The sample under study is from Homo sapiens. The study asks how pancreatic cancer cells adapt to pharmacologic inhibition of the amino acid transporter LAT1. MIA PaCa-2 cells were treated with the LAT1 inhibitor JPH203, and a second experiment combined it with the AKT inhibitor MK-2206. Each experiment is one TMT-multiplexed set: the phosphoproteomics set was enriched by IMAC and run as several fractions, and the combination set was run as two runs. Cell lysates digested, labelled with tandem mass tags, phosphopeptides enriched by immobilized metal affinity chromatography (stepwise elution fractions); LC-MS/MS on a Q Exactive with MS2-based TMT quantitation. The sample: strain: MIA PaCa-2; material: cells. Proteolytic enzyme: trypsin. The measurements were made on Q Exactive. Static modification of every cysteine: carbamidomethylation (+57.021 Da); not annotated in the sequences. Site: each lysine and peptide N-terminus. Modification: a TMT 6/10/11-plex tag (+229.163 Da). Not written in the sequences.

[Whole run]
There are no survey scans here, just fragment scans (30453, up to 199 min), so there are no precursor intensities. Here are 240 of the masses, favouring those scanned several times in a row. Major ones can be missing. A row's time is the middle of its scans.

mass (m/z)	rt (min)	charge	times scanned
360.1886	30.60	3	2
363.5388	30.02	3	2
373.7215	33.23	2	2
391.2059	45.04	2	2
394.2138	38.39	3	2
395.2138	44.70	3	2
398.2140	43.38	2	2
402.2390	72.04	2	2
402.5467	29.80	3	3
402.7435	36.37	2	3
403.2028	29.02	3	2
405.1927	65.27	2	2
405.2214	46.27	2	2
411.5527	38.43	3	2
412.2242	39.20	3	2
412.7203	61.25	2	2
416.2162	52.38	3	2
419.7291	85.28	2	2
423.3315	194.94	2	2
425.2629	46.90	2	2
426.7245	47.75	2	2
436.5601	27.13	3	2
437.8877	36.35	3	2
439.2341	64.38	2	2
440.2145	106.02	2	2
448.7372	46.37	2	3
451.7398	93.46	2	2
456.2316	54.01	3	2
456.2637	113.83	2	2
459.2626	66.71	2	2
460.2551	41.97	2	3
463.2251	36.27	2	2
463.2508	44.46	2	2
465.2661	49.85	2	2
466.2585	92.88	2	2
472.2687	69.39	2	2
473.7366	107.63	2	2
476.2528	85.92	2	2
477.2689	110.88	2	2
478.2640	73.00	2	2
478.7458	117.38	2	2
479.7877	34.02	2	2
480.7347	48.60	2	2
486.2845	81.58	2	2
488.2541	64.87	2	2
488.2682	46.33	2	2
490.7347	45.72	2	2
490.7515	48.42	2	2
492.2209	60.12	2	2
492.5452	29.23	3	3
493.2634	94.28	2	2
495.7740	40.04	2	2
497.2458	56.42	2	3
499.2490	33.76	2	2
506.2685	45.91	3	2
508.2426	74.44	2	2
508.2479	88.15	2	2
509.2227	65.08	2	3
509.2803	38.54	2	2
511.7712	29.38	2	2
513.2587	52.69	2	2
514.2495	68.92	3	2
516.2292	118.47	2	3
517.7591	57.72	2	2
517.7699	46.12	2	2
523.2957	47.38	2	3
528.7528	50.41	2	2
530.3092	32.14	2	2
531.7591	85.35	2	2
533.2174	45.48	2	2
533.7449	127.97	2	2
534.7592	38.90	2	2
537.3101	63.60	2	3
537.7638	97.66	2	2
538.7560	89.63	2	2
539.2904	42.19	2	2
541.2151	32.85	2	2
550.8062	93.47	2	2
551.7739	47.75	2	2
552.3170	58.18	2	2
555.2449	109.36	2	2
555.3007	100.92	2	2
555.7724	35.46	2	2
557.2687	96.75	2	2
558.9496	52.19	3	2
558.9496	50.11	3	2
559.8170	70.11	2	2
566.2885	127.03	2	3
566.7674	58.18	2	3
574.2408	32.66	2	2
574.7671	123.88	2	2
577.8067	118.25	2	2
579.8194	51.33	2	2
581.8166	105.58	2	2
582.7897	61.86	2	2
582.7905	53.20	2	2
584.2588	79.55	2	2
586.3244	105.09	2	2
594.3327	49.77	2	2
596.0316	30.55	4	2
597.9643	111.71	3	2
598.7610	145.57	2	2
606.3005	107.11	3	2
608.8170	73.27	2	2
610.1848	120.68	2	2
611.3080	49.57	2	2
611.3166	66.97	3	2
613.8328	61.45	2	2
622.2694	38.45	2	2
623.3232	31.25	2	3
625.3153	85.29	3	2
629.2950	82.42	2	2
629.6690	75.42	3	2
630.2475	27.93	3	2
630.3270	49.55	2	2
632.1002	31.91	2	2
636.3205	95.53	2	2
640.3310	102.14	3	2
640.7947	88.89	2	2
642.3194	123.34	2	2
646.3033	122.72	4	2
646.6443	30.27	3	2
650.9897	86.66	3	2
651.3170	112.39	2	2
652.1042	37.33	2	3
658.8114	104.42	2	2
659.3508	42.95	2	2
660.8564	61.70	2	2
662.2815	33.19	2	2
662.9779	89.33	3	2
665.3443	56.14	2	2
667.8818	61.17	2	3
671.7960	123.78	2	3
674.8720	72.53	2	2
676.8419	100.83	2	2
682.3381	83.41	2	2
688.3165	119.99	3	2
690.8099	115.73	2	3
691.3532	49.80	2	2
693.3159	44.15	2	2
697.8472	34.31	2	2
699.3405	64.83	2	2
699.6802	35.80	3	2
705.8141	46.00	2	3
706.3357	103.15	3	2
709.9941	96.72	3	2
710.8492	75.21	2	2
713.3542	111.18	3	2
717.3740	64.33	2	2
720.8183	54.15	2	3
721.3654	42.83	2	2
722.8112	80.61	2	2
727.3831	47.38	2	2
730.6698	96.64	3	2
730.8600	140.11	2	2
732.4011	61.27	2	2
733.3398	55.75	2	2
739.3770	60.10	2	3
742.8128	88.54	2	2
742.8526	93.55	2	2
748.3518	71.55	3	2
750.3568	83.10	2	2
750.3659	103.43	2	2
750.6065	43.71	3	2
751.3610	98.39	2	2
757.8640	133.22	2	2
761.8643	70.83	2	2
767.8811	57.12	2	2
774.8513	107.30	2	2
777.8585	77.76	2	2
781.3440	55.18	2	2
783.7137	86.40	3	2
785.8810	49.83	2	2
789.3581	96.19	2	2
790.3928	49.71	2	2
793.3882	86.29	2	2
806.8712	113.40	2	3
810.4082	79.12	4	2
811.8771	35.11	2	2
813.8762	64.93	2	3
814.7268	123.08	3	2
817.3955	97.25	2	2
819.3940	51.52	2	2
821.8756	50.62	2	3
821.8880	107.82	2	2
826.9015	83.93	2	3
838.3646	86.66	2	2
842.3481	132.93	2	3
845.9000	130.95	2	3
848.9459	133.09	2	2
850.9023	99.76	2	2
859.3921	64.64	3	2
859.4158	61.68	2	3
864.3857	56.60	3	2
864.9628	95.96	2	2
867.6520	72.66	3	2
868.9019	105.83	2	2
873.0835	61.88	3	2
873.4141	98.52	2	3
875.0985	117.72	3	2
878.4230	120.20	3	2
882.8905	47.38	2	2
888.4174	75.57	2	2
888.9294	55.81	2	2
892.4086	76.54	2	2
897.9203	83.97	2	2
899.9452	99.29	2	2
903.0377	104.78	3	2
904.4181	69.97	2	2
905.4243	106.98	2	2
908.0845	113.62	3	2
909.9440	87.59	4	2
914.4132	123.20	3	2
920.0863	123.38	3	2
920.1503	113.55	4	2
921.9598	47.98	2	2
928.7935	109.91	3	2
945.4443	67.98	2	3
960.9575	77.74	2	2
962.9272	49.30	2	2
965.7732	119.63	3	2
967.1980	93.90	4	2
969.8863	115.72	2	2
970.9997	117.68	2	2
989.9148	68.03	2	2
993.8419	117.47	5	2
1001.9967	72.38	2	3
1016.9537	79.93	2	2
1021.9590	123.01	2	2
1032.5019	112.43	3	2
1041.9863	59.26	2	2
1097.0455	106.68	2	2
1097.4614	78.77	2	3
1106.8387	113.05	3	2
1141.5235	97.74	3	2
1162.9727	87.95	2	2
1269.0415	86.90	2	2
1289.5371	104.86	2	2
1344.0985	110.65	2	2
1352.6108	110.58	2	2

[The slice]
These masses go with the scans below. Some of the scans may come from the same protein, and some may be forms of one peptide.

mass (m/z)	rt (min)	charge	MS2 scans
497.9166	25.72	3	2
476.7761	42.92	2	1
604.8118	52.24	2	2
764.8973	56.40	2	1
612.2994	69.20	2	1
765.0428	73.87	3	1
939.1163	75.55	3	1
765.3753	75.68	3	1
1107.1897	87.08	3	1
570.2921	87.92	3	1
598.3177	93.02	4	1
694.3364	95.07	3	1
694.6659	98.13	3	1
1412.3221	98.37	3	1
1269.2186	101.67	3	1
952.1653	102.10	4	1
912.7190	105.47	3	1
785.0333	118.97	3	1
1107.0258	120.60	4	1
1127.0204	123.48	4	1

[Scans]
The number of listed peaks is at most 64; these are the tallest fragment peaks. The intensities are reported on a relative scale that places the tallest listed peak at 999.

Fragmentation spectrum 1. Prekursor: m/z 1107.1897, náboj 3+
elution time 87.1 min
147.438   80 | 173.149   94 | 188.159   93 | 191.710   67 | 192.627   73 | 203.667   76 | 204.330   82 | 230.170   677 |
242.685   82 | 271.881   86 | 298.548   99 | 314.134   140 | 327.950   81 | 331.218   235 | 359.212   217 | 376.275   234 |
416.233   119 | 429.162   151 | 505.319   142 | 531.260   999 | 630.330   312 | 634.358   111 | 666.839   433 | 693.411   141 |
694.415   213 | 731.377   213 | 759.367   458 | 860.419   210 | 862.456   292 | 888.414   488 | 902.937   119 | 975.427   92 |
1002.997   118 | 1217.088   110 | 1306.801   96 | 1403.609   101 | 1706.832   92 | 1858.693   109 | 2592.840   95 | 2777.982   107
Top hit: EGDVEEPTDDSLPTTGDAGGREPMEEK (confidence 0.99)
Protein: General transcription factor 3C polypeptide 4 (GTF3C4, Q9UKN8)
Matched peaks: intact tag at 230.17, int. PTD at 314.13, a1 at 331.22, b1 at 359.21, y1 at 376.28, b2 at 416.23, int. PTDD at 429.16, y2 at 505.32, b3 at 531.26, b4 at 630.33, y3 at 634.36, y10++ at 666.84, a5 at 731.38, b5 at 759.37, a6 at 860.42, y5 at 862.46, b6 at 888.41, b11 at 1403.61, y14 at 1706.83

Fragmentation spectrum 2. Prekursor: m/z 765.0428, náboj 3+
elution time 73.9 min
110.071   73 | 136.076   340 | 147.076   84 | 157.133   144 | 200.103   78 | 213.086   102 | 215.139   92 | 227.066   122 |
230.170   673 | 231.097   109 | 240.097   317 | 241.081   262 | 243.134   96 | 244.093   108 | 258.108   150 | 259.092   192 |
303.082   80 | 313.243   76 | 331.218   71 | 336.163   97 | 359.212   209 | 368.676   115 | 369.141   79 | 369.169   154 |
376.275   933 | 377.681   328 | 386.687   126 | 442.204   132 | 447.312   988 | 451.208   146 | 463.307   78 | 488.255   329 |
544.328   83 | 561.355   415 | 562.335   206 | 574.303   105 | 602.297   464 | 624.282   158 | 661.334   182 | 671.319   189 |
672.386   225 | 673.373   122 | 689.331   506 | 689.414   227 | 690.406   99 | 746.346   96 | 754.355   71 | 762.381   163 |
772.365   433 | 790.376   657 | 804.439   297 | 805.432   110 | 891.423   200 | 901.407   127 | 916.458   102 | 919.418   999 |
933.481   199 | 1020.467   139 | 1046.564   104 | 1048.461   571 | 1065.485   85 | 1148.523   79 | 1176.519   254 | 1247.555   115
Top hit: EENSTEEQALEDQNAK (confidence 0.99)
Protein: Something about silencing protein 10 (UTP3, Q9NQZ2)
Matched peaks: int. QA at 200.10, int. TE-H2O at 213.09, int. LE-CO at 215.14, intact tag at 230.17, int. TE at 231.10, int. EQ-H2O at 240.10, int. EE-H2O at 241.08, int. LE at 243.13, int. EN at 244.09, int. EQ at 258.11, int. EE at 259.09, a1 at 331.22, b1 at 359.21, y1 at 376.28, y2 at 447.31, b2 at 488.26, y3-NH3 at 544.33, y3 at 561.36, a3 at 574.30, b3 at 602.30, a4 at 661.33, b4-H2O at 671.32, y4-NH3 at 672.39, b4 at 689.33, y4 at 689.41, a5 at 762.38, b5-H2O at 772.37, b5 at 790.38, y5 at 804.44, a6 at 891.42, b6-H2O at 901.41, y6-NH3 at 916.46, b6 at 919.42, y6 at 933.48, a7 at 1020.47, y7 at 1046.56, b7 at 1048.46, a8 at 1148.52, b8 at 1176.52, b9 at 1247.56

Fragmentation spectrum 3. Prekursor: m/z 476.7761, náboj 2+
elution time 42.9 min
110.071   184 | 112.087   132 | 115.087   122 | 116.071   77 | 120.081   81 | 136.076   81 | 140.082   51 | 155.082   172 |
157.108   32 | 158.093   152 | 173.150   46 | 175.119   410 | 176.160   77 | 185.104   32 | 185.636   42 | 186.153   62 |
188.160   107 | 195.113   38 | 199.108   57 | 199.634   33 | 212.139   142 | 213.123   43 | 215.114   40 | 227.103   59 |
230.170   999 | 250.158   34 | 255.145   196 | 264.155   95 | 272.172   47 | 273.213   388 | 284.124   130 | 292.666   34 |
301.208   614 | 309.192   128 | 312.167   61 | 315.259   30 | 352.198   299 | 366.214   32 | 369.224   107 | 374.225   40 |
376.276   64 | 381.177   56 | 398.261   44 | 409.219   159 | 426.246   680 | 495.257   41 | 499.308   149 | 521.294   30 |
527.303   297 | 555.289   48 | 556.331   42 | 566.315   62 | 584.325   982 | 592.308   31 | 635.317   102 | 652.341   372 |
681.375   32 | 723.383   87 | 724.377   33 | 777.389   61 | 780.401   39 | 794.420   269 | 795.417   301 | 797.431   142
Top hit: APEGPPR (confidence 0.99)
Protein: U3 small nucleolar RNA-associated protein 14 homolog A (UTP14A, Q9BVJ6) (or a close relative)
Matched peaks: Imm-R-NH3 at 112.09, int. GP at 155.08, y1-H2O at 157.11, y1-NH3 at 158.09, y1 at 175.12, int. PP at 195.11, int. PE-CO at 199.11, int. PE at 227.10, intact tag at 230.17, y2-NH3 at 255.15, y2 at 272.17, a1 at 273.21, int. PEG at 284.12, b1 at 301.21, y3-NH3 at 352.20, y3 at 369.22, int. PEGP at 381.18, b2 at 398.26, y4-NH3 at 409.22, y4 at 426.25, a3 at 499.31, b3 at 527.30, y5 at 555.29, a4 at 556.33, b4-H2O at 566.32, b4 at 584.33, y6-NH3 at 635.32, y6 at 652.34, b5 at 681.38

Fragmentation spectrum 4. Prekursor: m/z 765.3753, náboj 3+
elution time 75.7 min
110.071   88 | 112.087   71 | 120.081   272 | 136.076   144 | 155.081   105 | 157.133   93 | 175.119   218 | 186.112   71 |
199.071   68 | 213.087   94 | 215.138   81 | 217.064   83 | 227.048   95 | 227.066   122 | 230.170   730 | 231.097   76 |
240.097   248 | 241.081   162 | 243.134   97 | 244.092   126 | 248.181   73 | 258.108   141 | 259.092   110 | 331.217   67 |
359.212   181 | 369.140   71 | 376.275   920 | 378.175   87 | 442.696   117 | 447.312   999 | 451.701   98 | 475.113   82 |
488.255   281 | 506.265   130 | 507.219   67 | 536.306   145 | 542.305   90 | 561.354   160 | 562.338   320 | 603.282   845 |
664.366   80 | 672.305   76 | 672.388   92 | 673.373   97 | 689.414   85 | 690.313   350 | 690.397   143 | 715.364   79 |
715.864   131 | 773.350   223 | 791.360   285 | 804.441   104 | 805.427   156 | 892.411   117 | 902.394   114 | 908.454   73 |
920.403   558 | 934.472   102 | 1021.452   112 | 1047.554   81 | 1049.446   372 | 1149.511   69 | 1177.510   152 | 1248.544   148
Against scan 2, the neutral mass is about 1.00 Da heavier. Shared peaks include scan 2's b1, b2, y1, y2, y3, y4 and y5. Shifted by that mass: scan 2's b3 to 603.28, b4 to 690.31, b5 to 791.36, b6 to 920.40, b7 to 1049.45.
Top hit: EEN[Deamidated]STEEQALEDQNAK (confidence 0.99)
Protein: Something about silencing protein 10 (UTP3, Q9NQZ2)
Matched peaks: int. TE-H2O at 213.09, int. LE-CO at 215.14, intact tag at 230.17, int. TE at 231.10, int. EQ-H2O at 240.10, int. EE-H2O at 241.08, int. LE at 243.13, int. DQ at 244.09, int. EQ at 258.11, int. EE at 259.09, a1 at 331.22, b1 at 359.21, y1 at 376.28, y2 at 447.31, b2 at 488.26, y3 at 561.35, b3 at 603.28, b4-H2O at 672.31, y4-NH3 at 672.39, y4 at 689.41, b4 at 690.31, b5-H2O at 773.35, b5 at 791.36, y5 at 804.44, a6 at 892.41, b6-H2O at 902.39, b6 at 920.40, a7 at 1021.45, b7 at 1049.45, a8 at 1149.51, b8 at 1177.51, b9 at 1248.54

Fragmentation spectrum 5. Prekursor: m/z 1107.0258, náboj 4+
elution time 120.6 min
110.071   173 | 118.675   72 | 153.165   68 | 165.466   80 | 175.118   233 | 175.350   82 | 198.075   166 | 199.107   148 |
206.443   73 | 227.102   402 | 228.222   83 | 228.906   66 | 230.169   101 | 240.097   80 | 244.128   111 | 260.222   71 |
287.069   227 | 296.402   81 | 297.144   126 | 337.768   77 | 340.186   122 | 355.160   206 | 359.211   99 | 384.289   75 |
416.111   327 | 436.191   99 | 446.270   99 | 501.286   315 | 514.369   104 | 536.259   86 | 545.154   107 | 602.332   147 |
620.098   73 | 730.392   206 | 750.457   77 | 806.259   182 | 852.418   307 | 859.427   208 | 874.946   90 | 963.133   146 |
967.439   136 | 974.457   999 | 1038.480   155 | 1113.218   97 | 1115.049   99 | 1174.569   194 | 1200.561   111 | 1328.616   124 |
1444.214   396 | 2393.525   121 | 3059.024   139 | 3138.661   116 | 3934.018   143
Top hit: EAATQEDPEQLPELEAHGVS[Phospho]ESEGEERPVAEEEILLR (confidence 0.45); or EAATQEDPEQLPELEAHGVSES[Phospho]EGEERPVAEEEILLR (confidence 0.45)
The doubt is over which residue is modified.
Protein: U3 small nucleolar RNA-associated protein 14 homolog A (UTP14A, Q9BVJ6)
Matched peaks (first sequence): Imm-H at 110.07, y1 at 175.12, intact tag at 230.17, int. AAT at 244.13, int. LPE at 340.19, int. PEQ at 355.16, b1 at 359.21, b3 at 501.29, y4 at 514.37, b4 at 602.33, b5 at 730.39, b6 at 859.43, b7 at 974.46, b9 at 1200.56, b10 at 1328.62

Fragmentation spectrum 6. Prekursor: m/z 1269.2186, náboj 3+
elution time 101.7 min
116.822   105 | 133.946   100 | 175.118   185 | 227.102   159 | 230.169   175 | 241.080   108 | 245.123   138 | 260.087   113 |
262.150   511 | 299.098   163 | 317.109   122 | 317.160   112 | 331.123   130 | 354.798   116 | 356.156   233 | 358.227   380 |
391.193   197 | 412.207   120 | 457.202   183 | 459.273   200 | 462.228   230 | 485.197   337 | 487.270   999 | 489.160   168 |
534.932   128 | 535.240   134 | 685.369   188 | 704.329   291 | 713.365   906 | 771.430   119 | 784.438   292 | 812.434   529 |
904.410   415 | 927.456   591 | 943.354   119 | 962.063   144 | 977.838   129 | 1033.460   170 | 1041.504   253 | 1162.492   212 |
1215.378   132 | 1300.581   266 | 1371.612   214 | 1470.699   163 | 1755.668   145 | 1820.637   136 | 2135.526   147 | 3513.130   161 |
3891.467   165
Top hit: QEPEVN[Deamidated]GGSGDAVPSGNEVSENMEEEAENQAESR (confidence 0.99)
Protein: Nuclear autoantigenic sperm protein (NASP, P49321)
Matched peaks: y1 at 175.12, int. EP at 227.10, intact tag at 230.17, y2-NH3 at 245.12, int. SGD at 260.09, y2 at 262.15, int. N[Deamidated]GGS at 317.11, int. SEN at 331.12, int. PSGN at 356.16, b1 at 358.23, y3 at 391.19, a2 at 459.27, y4 at 462.23, int. PSGNE at 485.20, b2 at 487.27, a4 at 685.37, y6 at 704.33, b4 at 713.37, a5 at 784.44, b5 at 812.43, y8 at 904.41, b6 at 927.46, y9 at 1033.46, b8 at 1041.50, y10 at 1162.49, b11 at 1300.58, b12 at 1371.61, b13 at 1470.70

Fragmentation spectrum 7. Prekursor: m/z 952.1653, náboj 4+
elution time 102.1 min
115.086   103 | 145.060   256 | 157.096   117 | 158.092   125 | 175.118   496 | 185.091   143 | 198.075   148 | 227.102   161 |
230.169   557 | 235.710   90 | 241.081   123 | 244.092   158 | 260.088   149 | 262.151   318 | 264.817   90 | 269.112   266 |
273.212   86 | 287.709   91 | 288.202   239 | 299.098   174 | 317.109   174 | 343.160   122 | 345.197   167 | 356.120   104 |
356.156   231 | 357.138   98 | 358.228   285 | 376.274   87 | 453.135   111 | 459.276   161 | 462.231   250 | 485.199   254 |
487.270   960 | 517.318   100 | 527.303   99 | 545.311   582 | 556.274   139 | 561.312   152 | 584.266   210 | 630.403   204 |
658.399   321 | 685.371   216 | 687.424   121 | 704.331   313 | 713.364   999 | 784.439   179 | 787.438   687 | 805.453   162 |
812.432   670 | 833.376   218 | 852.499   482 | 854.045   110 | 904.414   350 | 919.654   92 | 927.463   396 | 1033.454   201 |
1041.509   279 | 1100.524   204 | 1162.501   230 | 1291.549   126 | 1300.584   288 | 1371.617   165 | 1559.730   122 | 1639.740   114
The same neutral mass as scan 6, at another charge and at about the same time. Recurring here: that scan's b12, y1, y2, y4, y6, y8, y9 and y10.
Top hit: QEPEVN[Deamidated]GGSGDAVPSGNEVSENMEEEAENQAESR (confidence 0.98)
Protein: Nuclear autoantigenic sperm protein (NASP, P49321)
Matched peaks: int. GS at 145.06, int. PS-CO at 157.10, y1-NH3 at 158.09, y1 at 175.12, int. PS at 185.09, int. EP at 227.10, intact tag at 230.17, int. NE at 244.09, int. SGD at 260.09, y2 at 262.15, int. N[Deamidated]GGS at 317.11, int. NEV at 343.16, int. PSGN at 356.16, b1 at 358.23, a2 at 459.28, y4 at 462.23, int. PSGNE at 485.20, b2 at 487.27, int. PSGNEV at 584.27, a4 at 685.37, y6 at 704.33, b4 at 713.36, a5 at 784.44, b5 at 812.43, y7 at 833.38, y8 at 904.41, b6 at 927.46, y9 at 1033.45, b8 at 1041.51, y10 at 1162.50, y11 at 1291.55, b11 at 1300.58, b12 at 1371.62

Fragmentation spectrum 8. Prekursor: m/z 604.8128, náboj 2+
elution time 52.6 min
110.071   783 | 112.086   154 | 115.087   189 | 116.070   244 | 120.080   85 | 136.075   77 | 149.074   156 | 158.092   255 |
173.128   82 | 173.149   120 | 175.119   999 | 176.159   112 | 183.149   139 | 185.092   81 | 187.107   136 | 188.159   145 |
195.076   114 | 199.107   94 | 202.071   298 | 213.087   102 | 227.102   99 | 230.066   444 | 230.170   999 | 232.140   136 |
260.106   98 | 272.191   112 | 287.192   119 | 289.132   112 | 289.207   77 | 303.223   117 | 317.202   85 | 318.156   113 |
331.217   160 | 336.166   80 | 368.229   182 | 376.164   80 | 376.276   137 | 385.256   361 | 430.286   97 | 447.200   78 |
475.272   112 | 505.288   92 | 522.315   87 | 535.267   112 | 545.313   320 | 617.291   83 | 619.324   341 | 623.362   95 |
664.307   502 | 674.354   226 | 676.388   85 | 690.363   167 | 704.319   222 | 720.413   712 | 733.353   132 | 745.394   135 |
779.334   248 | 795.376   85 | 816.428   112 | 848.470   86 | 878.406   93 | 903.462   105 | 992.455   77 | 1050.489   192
Top hit: TVN[Deamidated]EAASMR (confidence 0.99)
Protein: Insulin-like growth factor 1 receptor (IGF1R, P08069)
Matched peaks: Imm-R-NH3 at 112.09, y1-NH3 at 158.09, y1 at 175.12, intact tag at 230.17, y2-NH3 at 289.13, a1 at 303.22, b1 at 331.22, y3-NH3 at 376.16, b2 at 430.29, y4-NH3 at 447.20, y5 at 535.27, b3 at 545.31, y6 at 664.31, b4 at 674.35, b5 at 745.39, y7 at 779.33, b6 at 816.43, y8 at 878.41, b7 at 903.46

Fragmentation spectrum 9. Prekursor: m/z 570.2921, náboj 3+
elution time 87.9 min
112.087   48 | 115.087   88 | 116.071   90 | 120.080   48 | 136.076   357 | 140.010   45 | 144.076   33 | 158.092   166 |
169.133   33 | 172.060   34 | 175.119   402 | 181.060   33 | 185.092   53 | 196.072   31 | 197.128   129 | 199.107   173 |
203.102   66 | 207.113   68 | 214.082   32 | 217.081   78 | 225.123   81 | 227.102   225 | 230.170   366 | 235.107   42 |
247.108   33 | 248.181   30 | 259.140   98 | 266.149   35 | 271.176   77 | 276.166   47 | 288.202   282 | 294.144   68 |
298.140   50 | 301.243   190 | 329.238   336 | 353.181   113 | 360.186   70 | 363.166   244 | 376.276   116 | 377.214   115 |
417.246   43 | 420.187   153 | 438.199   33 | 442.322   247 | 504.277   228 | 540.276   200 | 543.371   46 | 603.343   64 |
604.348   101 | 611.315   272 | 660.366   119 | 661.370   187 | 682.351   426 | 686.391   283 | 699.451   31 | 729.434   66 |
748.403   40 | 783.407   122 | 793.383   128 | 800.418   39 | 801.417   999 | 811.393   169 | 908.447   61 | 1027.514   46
Top hit: VLEDDPEAAYTTR (confidence 0.99)
Protein: Ephrin type-A receptor 4 (EPHA4, P54764) (or a close relative)
Matched peaks: Imm-R-NH3 at 112.09, Imm-Y at 136.08, y1-NH3 at 158.09, y1 at 175.12, int. TT-H2O at 185.09, int. PE-CO at 199.11, int. TT at 203.10, int. AY-CO at 207.11, int. PE at 227.10, intact tag at 230.17, int. AY at 235.11, y2-NH3 at 259.14, y2 at 276.17, int. PEA at 298.14, a1 at 301.24, b1 at 329.24, y3-NH3 at 360.19, y3 at 377.21, b2 at 442.32, y4 at 540.28, a3 at 543.37, y5 at 611.32, y6 at 682.35, b4 at 686.39, b5-H2O at 783.41, y7-H2O at 793.38, b5 at 801.42, y7 at 811.39, y8 at 908.45, b7 at 1027.51

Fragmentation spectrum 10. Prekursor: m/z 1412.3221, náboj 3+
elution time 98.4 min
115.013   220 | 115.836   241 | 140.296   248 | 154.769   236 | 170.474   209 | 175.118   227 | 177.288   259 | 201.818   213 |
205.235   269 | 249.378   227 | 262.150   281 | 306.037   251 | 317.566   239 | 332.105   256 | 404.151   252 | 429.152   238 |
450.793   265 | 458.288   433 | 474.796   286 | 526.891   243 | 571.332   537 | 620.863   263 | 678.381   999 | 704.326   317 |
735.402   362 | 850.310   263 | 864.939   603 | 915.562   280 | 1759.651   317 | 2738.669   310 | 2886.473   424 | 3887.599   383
Top hit: AKQEPEVN[Deamidated]GGSGDAVPSGNEVSENMEEEAENQAESR isolated at M+1 (confidence 0.90)
Protein: Nuclear autoantigenic sperm protein (NASP, P49321)
Matched peaks: y1 at 175.12, y2 at 262.15, b4++ at 458.29, b6++ at 571.33, b7++ at 620.86, b8++ at 678.38, y6 at 704.33, b10++ at 735.40, b13++ at 864.94, b4 at 915.56

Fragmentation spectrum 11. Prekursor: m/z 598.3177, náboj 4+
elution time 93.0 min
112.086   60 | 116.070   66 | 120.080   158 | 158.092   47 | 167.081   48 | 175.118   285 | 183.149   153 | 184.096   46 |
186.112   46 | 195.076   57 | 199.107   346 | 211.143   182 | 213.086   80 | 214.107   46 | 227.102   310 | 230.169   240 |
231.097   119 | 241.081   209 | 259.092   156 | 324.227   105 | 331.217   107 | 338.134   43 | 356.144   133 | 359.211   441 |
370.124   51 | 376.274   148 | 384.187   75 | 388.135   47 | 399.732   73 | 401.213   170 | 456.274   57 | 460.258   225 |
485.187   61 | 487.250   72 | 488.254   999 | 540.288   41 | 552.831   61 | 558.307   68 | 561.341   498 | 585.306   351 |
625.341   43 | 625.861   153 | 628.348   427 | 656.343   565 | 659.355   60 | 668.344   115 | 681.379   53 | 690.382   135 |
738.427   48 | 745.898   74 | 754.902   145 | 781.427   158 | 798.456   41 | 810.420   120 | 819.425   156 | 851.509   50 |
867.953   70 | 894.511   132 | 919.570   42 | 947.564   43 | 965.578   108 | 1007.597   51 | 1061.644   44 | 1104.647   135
Top hit: EEPAPEEEEPLLLQRPER (confidence 0.99)
Protein: U3 small nucleolar RNA-associated protein 14 homolog A (UTP14A, Q9BVJ6)
Matched peaks: Imm-R-NH3 at 112.09, y1-NH3 at 158.09, y1 at 175.12, int. PL-CO at 183.15, int. EP-CO at 199.11, int. PL at 211.14, int. EP at 227.10, intact tag at 230.17, int. EE-CO at 231.10, int. EE-H2O at 241.08, int. EE at 259.09, int. PLL at 324.23, a1 at 331.22, int. PEE-H2O at 338.13, int. PEE at 356.14, b1 at 359.21, int. EEE-H2O at 370.12, y3-NH3 at 384.19, int. EEE at 388.14, y6++ at 399.73, y3 at 401.21, y7++ at 456.27, a2 at 460.26, int. PEEE at 485.19, b2 at 488.25, y4-NH3 at 540.29, y9-NH3++ at 552.83, y9++ at 561.34, b3 at 585.31, y10++ at 625.86, a4 at 628.35, b4 at 656.34, y5-NH3 at 668.34, y11-H2O++ at 681.38, y11++ at 690.38, y12-H2O++ at 745.90, y12++ at 754.90, y6-NH3 at 781.43, y6 at 798.46, y13-H2O++ at 810.42, y13++ at 819.43, y14++ at 867.95, y7-NH3 at 894.51, y8-NH3 at 1007.60, y9-NH3 at 1104.65

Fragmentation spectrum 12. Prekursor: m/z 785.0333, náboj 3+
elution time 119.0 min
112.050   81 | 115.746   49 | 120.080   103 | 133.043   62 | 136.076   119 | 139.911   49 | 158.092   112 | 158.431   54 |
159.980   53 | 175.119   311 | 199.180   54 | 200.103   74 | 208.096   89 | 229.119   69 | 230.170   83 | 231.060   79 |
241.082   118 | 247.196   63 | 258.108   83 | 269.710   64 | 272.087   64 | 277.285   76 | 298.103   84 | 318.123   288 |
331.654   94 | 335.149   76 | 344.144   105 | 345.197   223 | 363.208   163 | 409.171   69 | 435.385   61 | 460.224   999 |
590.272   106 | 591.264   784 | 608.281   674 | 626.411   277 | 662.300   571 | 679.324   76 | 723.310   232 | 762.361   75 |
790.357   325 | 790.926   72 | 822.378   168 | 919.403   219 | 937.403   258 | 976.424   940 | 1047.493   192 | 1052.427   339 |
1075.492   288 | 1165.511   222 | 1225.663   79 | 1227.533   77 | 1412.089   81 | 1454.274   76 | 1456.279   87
Top hit: DN[Deamidated]MAQEGVILDDVDSSVCR (confidence 0.99)
Protein: N-terminal Xaa-Pro-Lys N-methyltransferase 1 (NTMT1, Q9BV86)
Matched peaks: Imm-C(cam) at 133.04, y1-NH3 at 158.09, y1 at 175.12, int. AQ at 200.10, int. LD at 229.12, intact tag at 230.17, int. DD at 231.06, int. QE at 258.11, y2-NH3 at 318.12, y2 at 335.15, int. LDD at 344.14, b1 at 345.20, b2 at 460.22, y5-H2O at 590.27, b3 at 591.26, y5 at 608.28, b4 at 662.30, y6 at 723.31, a5 at 762.36, b5 at 790.36, y7 at 822.38, b6 at 919.40, y8 at 937.40, b7 at 976.42, a8 at 1047.49, y9 at 1052.43, b8 at 1075.49, y10 at 1165.51

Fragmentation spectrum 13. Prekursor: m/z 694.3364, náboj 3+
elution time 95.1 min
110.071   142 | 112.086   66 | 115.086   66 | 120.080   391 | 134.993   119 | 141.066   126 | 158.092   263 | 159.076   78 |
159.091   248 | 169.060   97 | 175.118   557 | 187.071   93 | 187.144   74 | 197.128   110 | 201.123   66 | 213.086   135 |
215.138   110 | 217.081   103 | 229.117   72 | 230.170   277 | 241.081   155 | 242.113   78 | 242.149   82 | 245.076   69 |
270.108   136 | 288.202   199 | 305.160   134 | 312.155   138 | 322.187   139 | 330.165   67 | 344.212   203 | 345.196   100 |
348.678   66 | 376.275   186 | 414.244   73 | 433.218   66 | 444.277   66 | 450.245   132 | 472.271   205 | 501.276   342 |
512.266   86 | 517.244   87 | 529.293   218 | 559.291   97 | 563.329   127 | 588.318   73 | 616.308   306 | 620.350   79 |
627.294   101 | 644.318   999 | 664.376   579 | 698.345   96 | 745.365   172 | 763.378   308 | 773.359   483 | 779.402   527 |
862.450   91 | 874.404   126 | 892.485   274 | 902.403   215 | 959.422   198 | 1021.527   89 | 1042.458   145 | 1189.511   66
Top hit: NQGDEEGTEIDTLQFR (confidence 0.99)
Protein: DNA-directed RNA polymerases I and III subunit RPAC1 (POLR1C, O15160)
Matched peaks: Imm-R-NH3 at 112.09, Imm-F at 120.08, int. GT-H2O at 141.07, y1-NH3 at 158.09, int. GT at 159.08, int. EG-H2O at 169.06, y1 at 175.12, int. EG at 187.07, int. TL-CO at 187.14, int. TL-H2O at 197.13, int. ID-CO at 201.12, int. TL at 215.14, int. DT at 217.08, int. ID at 229.12, intact tag at 230.17, int. LQ at 242.15, int. DE at 245.08, y2-NH3 at 305.16, int. IDT-H2O at 312.16, y2 at 322.19, int. IDT at 330.17, b1 at 344.21, y3-NH3 at 433.22, a2 at 444.28, y3 at 450.25, b2 at 472.27, b3-NH3 at 512.27, b3 at 529.29, y4 at 563.33, b4-NH3 at 627.29, b4 at 644.32, y5 at 664.38, a5 at 745.37, b5 at 773.36, y6 at 779.40, a6 at 874.40, y7 at 892.49, b6 at 902.40, b7 at 959.42, y8 at 1021.53, b8-H2O at 1042.46, b9 at 1189.51

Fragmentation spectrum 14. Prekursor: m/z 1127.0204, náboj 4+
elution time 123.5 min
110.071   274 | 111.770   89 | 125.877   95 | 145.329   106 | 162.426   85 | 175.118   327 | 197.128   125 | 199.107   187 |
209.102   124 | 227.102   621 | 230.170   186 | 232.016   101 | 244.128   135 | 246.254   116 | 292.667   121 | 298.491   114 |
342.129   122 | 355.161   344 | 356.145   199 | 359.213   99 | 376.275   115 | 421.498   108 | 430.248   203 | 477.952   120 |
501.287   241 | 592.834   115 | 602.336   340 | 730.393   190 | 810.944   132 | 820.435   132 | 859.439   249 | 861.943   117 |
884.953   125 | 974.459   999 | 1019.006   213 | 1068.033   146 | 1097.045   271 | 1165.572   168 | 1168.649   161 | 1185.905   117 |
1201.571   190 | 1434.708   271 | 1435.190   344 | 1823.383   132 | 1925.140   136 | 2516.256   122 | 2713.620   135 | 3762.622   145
Top hit: EAATQEDPEQLPELEAHGVS[Phospho]ES[Phospho]EGEERPVAEEEILLR (confidence 0.90)
Protein: U3 small nucleolar RNA-associated protein 14 homolog A (UTP14A, Q9BVJ6)
Matched peaks: Imm-H at 110.07, y1 at 175.12, intact tag at 230.17, int. AAT at 244.13, int. EDP at 342.13, int. PEQ at 355.16, b1 at 359.21, b2 at 430.25, b3 at 501.29, b4 at 602.34, b5 at 730.39, y14++ at 820.44, b6 at 859.44, y15++ at 884.95, b7 at 974.46, y10 at 1168.65

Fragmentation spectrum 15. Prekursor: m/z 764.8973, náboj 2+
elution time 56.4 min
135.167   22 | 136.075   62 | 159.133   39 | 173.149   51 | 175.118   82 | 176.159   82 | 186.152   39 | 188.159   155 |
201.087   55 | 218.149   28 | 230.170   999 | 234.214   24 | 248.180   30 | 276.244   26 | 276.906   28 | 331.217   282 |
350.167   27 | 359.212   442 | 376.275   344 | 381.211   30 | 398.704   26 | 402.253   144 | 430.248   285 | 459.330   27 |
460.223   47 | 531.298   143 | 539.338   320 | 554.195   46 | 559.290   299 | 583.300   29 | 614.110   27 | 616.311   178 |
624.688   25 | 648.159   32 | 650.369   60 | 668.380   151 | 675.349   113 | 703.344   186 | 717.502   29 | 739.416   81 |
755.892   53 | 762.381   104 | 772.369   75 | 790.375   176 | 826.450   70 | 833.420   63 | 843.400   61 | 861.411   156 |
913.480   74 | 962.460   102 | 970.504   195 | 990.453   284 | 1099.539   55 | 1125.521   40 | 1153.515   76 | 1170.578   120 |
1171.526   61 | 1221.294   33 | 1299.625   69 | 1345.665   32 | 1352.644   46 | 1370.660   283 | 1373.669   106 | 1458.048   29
Top hit: EAEGSSAEYK (confidence 0.99)
Protein: Nuclear autoantigenic sperm protein (NASP, P49321)
Matched peaks: Imm-Y at 136.08, int. AE at 201.09, intact tag at 230.17, a1 at 331.22, b1 at 359.21, y1 at 376.28, a2 at 402.25, b2 at 430.25, a3 at 531.30, y2 at 539.34, b3 at 559.29, b4 at 616.31, y3-H2O at 650.37, y3 at 668.38, a5 at 675.35, b5 at 703.34, y4 at 739.42, precursor-H2O++ at 755.89, a6 at 762.38, b6-H2O at 772.37, b6 at 790.38, y5 at 826.45, a7 at 833.42, b7-H2O at 843.40, b7 at 861.41, y6 at 913.48, a8 at 962.46, y7 at 970.50, b8 at 990.45, y8 at 1099.54, a9 at 1125.52, b9 at 1153.52, y9 at 1170.58

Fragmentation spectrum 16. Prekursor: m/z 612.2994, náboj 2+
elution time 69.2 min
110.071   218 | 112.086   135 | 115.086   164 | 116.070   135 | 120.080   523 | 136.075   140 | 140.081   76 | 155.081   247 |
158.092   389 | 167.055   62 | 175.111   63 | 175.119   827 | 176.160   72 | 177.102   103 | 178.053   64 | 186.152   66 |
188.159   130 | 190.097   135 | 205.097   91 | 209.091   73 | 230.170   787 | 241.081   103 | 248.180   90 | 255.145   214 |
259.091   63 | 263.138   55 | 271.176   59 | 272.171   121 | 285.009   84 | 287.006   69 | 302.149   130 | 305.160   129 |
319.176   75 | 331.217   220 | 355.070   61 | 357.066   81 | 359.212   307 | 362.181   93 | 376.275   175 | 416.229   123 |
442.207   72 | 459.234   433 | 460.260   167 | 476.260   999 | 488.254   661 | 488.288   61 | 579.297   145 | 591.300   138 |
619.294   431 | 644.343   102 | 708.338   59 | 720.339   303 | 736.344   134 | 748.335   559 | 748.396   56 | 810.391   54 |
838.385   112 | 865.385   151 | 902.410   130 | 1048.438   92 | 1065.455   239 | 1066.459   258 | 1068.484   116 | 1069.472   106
Top hit: EEMEPGFR (confidence 0.99)
Protein: Insulin-like growth factor 1 receptor (IGF1R, P08069)
Matched peaks: Imm-R-NH3 at 112.09, Imm-F at 120.08, int. PG at 155.08, y1-NH3 at 158.09, y1 at 175.12, int. GF-CO at 177.10, int. GF at 205.10, intact tag at 230.17, int. PGF at 302.15, y2-NH3 at 305.16, a1 at 331.22, b1 at 359.21, y3-NH3 at 362.18, y4-NH3 at 459.23, a2 at 460.26, y4 at 476.26, b2 at 488.25, a3 at 591.30, b3 at 619.29, a4 at 720.34, y6 at 736.34, b4 at 748.34, y7 at 865.39, b6 at 902.41

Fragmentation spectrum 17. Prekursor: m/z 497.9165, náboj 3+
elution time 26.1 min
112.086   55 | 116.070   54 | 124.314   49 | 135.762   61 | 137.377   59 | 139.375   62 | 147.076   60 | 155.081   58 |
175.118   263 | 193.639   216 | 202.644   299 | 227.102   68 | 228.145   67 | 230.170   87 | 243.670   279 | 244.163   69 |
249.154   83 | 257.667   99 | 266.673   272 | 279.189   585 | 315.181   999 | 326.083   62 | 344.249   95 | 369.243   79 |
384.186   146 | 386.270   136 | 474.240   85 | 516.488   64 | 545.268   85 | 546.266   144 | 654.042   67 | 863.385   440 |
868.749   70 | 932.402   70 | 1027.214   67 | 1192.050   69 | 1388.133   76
Top hit: RQN[Deamidated]GSSSSGPER (confidence 0.99)
Protein: Protein SPT2 homolog (SPTY2D1, Q68D10)
Matched peaks: Imm-R-NH3 at 112.09, int. GP at 155.08, y1 at 175.12, b1++ at 193.64, int. PE at 227.10, intact tag at 230.17, b2-NH3++ at 249.15, b2++ at 257.67, b3++ at 315.18, y3-NH3 at 384.19, b1 at 386.27, b7++ at 474.24, y5 at 545.27, b9++ at 546.27, y9 at 863.39

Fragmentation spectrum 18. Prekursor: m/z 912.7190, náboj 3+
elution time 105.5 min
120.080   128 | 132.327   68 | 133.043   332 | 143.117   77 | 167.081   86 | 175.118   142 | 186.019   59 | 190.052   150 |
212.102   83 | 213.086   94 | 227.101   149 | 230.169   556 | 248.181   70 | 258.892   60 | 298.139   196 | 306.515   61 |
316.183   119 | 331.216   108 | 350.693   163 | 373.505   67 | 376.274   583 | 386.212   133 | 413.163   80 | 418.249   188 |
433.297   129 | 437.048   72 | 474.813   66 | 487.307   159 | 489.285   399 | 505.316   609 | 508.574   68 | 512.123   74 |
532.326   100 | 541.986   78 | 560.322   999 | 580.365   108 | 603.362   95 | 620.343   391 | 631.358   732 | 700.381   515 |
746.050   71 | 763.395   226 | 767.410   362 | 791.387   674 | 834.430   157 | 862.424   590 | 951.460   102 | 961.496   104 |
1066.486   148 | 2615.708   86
Top hit: TSAAACAVT[Phospho]DLSDDS[Phospho]DFDEK (confidence 0.75); or TSAAACAVTDLS[Phospho]DDS[Phospho]DFDEK (confidence 0.20)
The doubt is over which residue is modified.
Protein: Something about silencing protein 10 (UTP3, Q9NQZ2)
Matched peaks (first sequence): Imm-F at 120.08, Imm-C(cam) at 133.04, intact tag at 230.17, b1 at 331.22, y1 at 376.27, b2 at 418.25, y2-H2O at 487.31, b3 at 489.29, y2 at 505.32, a4 at 532.33, b4 at 560.32, a5 at 603.36, y3 at 620.34, b5 at 631.36, a6 at 763.40, y4 at 767.41, b6 at 791.39, a7 at 834.43, b7 at 862.42, y6-H3PO4 at 951.46, b8 at 961.50, y7-H3PO4 at 1066.49

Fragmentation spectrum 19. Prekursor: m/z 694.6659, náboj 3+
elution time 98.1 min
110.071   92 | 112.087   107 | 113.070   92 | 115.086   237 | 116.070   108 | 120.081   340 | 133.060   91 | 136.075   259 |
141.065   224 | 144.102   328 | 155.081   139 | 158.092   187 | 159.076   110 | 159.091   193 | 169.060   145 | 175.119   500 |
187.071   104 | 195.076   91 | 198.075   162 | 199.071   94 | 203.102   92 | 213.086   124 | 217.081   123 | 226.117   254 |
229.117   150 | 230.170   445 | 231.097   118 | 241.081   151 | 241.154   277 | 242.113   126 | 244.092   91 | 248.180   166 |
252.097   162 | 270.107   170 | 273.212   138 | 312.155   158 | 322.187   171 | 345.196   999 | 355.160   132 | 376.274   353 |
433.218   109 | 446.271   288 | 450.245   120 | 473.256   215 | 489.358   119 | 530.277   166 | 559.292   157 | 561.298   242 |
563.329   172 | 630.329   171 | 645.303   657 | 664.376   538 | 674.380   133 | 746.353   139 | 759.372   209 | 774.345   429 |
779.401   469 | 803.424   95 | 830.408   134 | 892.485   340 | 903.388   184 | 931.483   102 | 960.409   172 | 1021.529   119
Against scan 13, this peptide measures about 0.99 Da heavier. The peaks in common include scan 13's y1, y2, y3, y4, y5, y6, y7 and y8. Shifted by that mass: that scan's b1 to 345.20, b2 to 473.26, b3 to 530.28, b4 to 645.30, b5 to 774.35.
Top hit: N[Deamidated]QGDEEGTEIDTLQFR (confidence 0.99)
Protein: DNA-directed RNA polymerases I and III subunit RPAC1 (POLR1C, O15160)
Matched peaks: Imm-R-NH3 at 112.09, Imm-F at 120.08, int. GT-H2O at 141.07, y1-NH3 at 158.09, int. GT at 159.08, int. EG-H2O at 169.06, y1 at 175.12, int. EG at 187.07, int. DT-H2O at 199.07, int. TE-CO at 203.10, int. TE-H2O at 213.09, int. DT at 217.08, int. ID at 229.12, intact tag at 230.17, int. TE at 231.10, y2 at 322.19, b1 at 345.20, y3-NH3 at 433.22, y3 at 450.25, b2 at 473.26, b3 at 530.28, y4 at 563.33, b4 at 645.30, y5 at 664.38, a5 at 746.35, b5 at 774.35, y6 at 779.40, y7 at 892.49, b6 at 903.39, b7 at 960.41, y8 at 1021.53

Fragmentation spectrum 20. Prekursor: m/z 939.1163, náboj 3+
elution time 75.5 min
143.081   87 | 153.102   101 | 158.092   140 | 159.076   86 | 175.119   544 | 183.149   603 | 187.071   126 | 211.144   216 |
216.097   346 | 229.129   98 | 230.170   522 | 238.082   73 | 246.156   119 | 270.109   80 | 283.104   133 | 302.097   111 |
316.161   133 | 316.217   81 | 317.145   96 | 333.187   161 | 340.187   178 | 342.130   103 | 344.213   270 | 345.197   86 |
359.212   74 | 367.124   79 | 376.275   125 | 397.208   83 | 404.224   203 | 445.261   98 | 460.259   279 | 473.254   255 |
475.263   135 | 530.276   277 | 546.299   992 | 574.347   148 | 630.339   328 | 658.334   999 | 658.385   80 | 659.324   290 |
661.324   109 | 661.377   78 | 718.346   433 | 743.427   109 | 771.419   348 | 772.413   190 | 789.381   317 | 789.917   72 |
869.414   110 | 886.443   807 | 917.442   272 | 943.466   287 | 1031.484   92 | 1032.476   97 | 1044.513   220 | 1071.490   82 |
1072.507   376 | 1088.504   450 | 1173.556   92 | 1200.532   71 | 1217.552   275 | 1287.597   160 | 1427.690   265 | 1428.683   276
Top hit: NEGQLN[Deamidated]GETNTPIEGNQAGDAAASAR (confidence 0.99)
Protein: Protein SON (SON, P18583)
Matched peaks: int. AA at 143.08, y1-NH3 at 158.09, int. AS at 159.08, y1 at 175.12, int. PI-CO at 183.15, int. EG at 187.07, int. PI at 211.14, int. TN at 216.10, y2-NH3 at 229.13, intact tag at 230.17, y2 at 246.16, int. N[Deamidated]GE at 302.10, y3-NH3 at 316.16, a1 at 316.22, int. TNT at 317.15, y3 at 333.19, int. PIE at 340.19, b1 at 344.21, int. PIEG at 397.21, y4 at 404.22, a2 at 445.26, b2 at 473.25, y5 at 475.26, b3 at 530.28, y6 at 546.30, a4 at 630.34, b4 at 658.33, y7 at 661.32, y8 at 718.35, a5 at 743.43, b5 at 771.42, y9 at 789.38, b6-NH3 at 869.41, b6 at 886.44, y10 at 917.44, b7 at 943.47, y11 at 1031.48, a8 at 1044.51, b8 at 1072.51, y12 at 1088.50, b9 at 1173.56, y13-NH3 at 1200.53, y13 at 1217.55, b10 at 1287.60, y15 at 1427.69, y15 M+1 at 1428.68

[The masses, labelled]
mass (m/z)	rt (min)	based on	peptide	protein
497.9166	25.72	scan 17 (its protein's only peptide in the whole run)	RQN[Deamidated]GSSSSGPER	SPTY2D1 (rests on one peptide)
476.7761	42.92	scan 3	APEGPPR	UTP14A (or a close relative)
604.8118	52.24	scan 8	TVN[Deamidated]EAASMR	IGF1R
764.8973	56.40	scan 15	EAEGSSAEYK	NASP
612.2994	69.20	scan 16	EEMEPGFR	IGF1R
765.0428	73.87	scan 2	EENSTEEQALEDQNAK	UTP3
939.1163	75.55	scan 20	NEGQLN[Deamidated]GETNTPIEGNQAGDAAASAR	SON
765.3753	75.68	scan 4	EEN[Deamidated]STEEQALEDQNAK	UTP3
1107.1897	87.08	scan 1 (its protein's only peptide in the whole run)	EGDVEEPTDDSLPTTGDAGGREPMEEK	GTF3C4 (rests on one peptide)
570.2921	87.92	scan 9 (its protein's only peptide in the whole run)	VLEDDPEAAYTTR	EPHA4 (or a close relative) (rests on one peptide)
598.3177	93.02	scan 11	EEPAPEEEEPLLLQRPER	UTP14A
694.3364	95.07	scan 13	NQGDEEGTEIDTLQFR	POLR1C
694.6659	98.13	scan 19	N[Deamidated]QGDEEGTEIDTLQFR	POLR1C
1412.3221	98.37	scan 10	AKQEPEVN[Deamidated]GGSGDAVPSGNEVSENMEEEAENQAESR isolated at M+1	NASP
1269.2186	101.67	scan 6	QEPEVN[Deamidated]GGSGDAVPSGNEVSENMEEEAENQAESR	NASP
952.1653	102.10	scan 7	QEPEVN[Deamidated]GGSGDAVPSGNEVSENMEEEAENQAESR	NASP
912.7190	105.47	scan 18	TSAAACAVT[Phospho]DLSDDS[Phospho]DFDEK (site uncertain)	UTP3
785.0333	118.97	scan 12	DN[Deamidated]MAQEGVILDDVDSSVCR	NTMT1
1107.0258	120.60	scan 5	EAATQEDPEQLPELEAHGVS[Phospho]ESEGEERPVAEEEILLR (site uncertain)	UTP14A
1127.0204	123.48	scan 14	EAATQEDPEQLPELEAHGVS[Phospho]ES[Phospho]EGEERPVAEEEILLR	UTP14A

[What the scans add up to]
- Scans 2, 4 and 18: 2 peptides of Something about silencing protein 10 (UTP3, Q9NQZ2). These scans cover residues 354-373 and 393-408 of its 479 residues.
- Scans 3, 5, 11 and 14: 3 peptides of U3 small nucleolar RNA-associated protein 14 homolog A (UTP14A, Q9BVJ6). These scans cover residues 386-422, 490-507 and 653-659 of its 771 residues. 1 of the peptides could also come from a close relative.
- Scans 6, 7, 10 and 15: 3 peptides of Nuclear autoantigenic sperm protein (NASP, P49321). These scans cover residues 627-636 and 735-770 of its 788 residues.
- Scans 8 and 16: 2 peptides of Insulin-like growth factor 1 receptor (IGF1R, P08069). These scans cover residues 1034-1042 and 1268-1275 of its 1367 residues.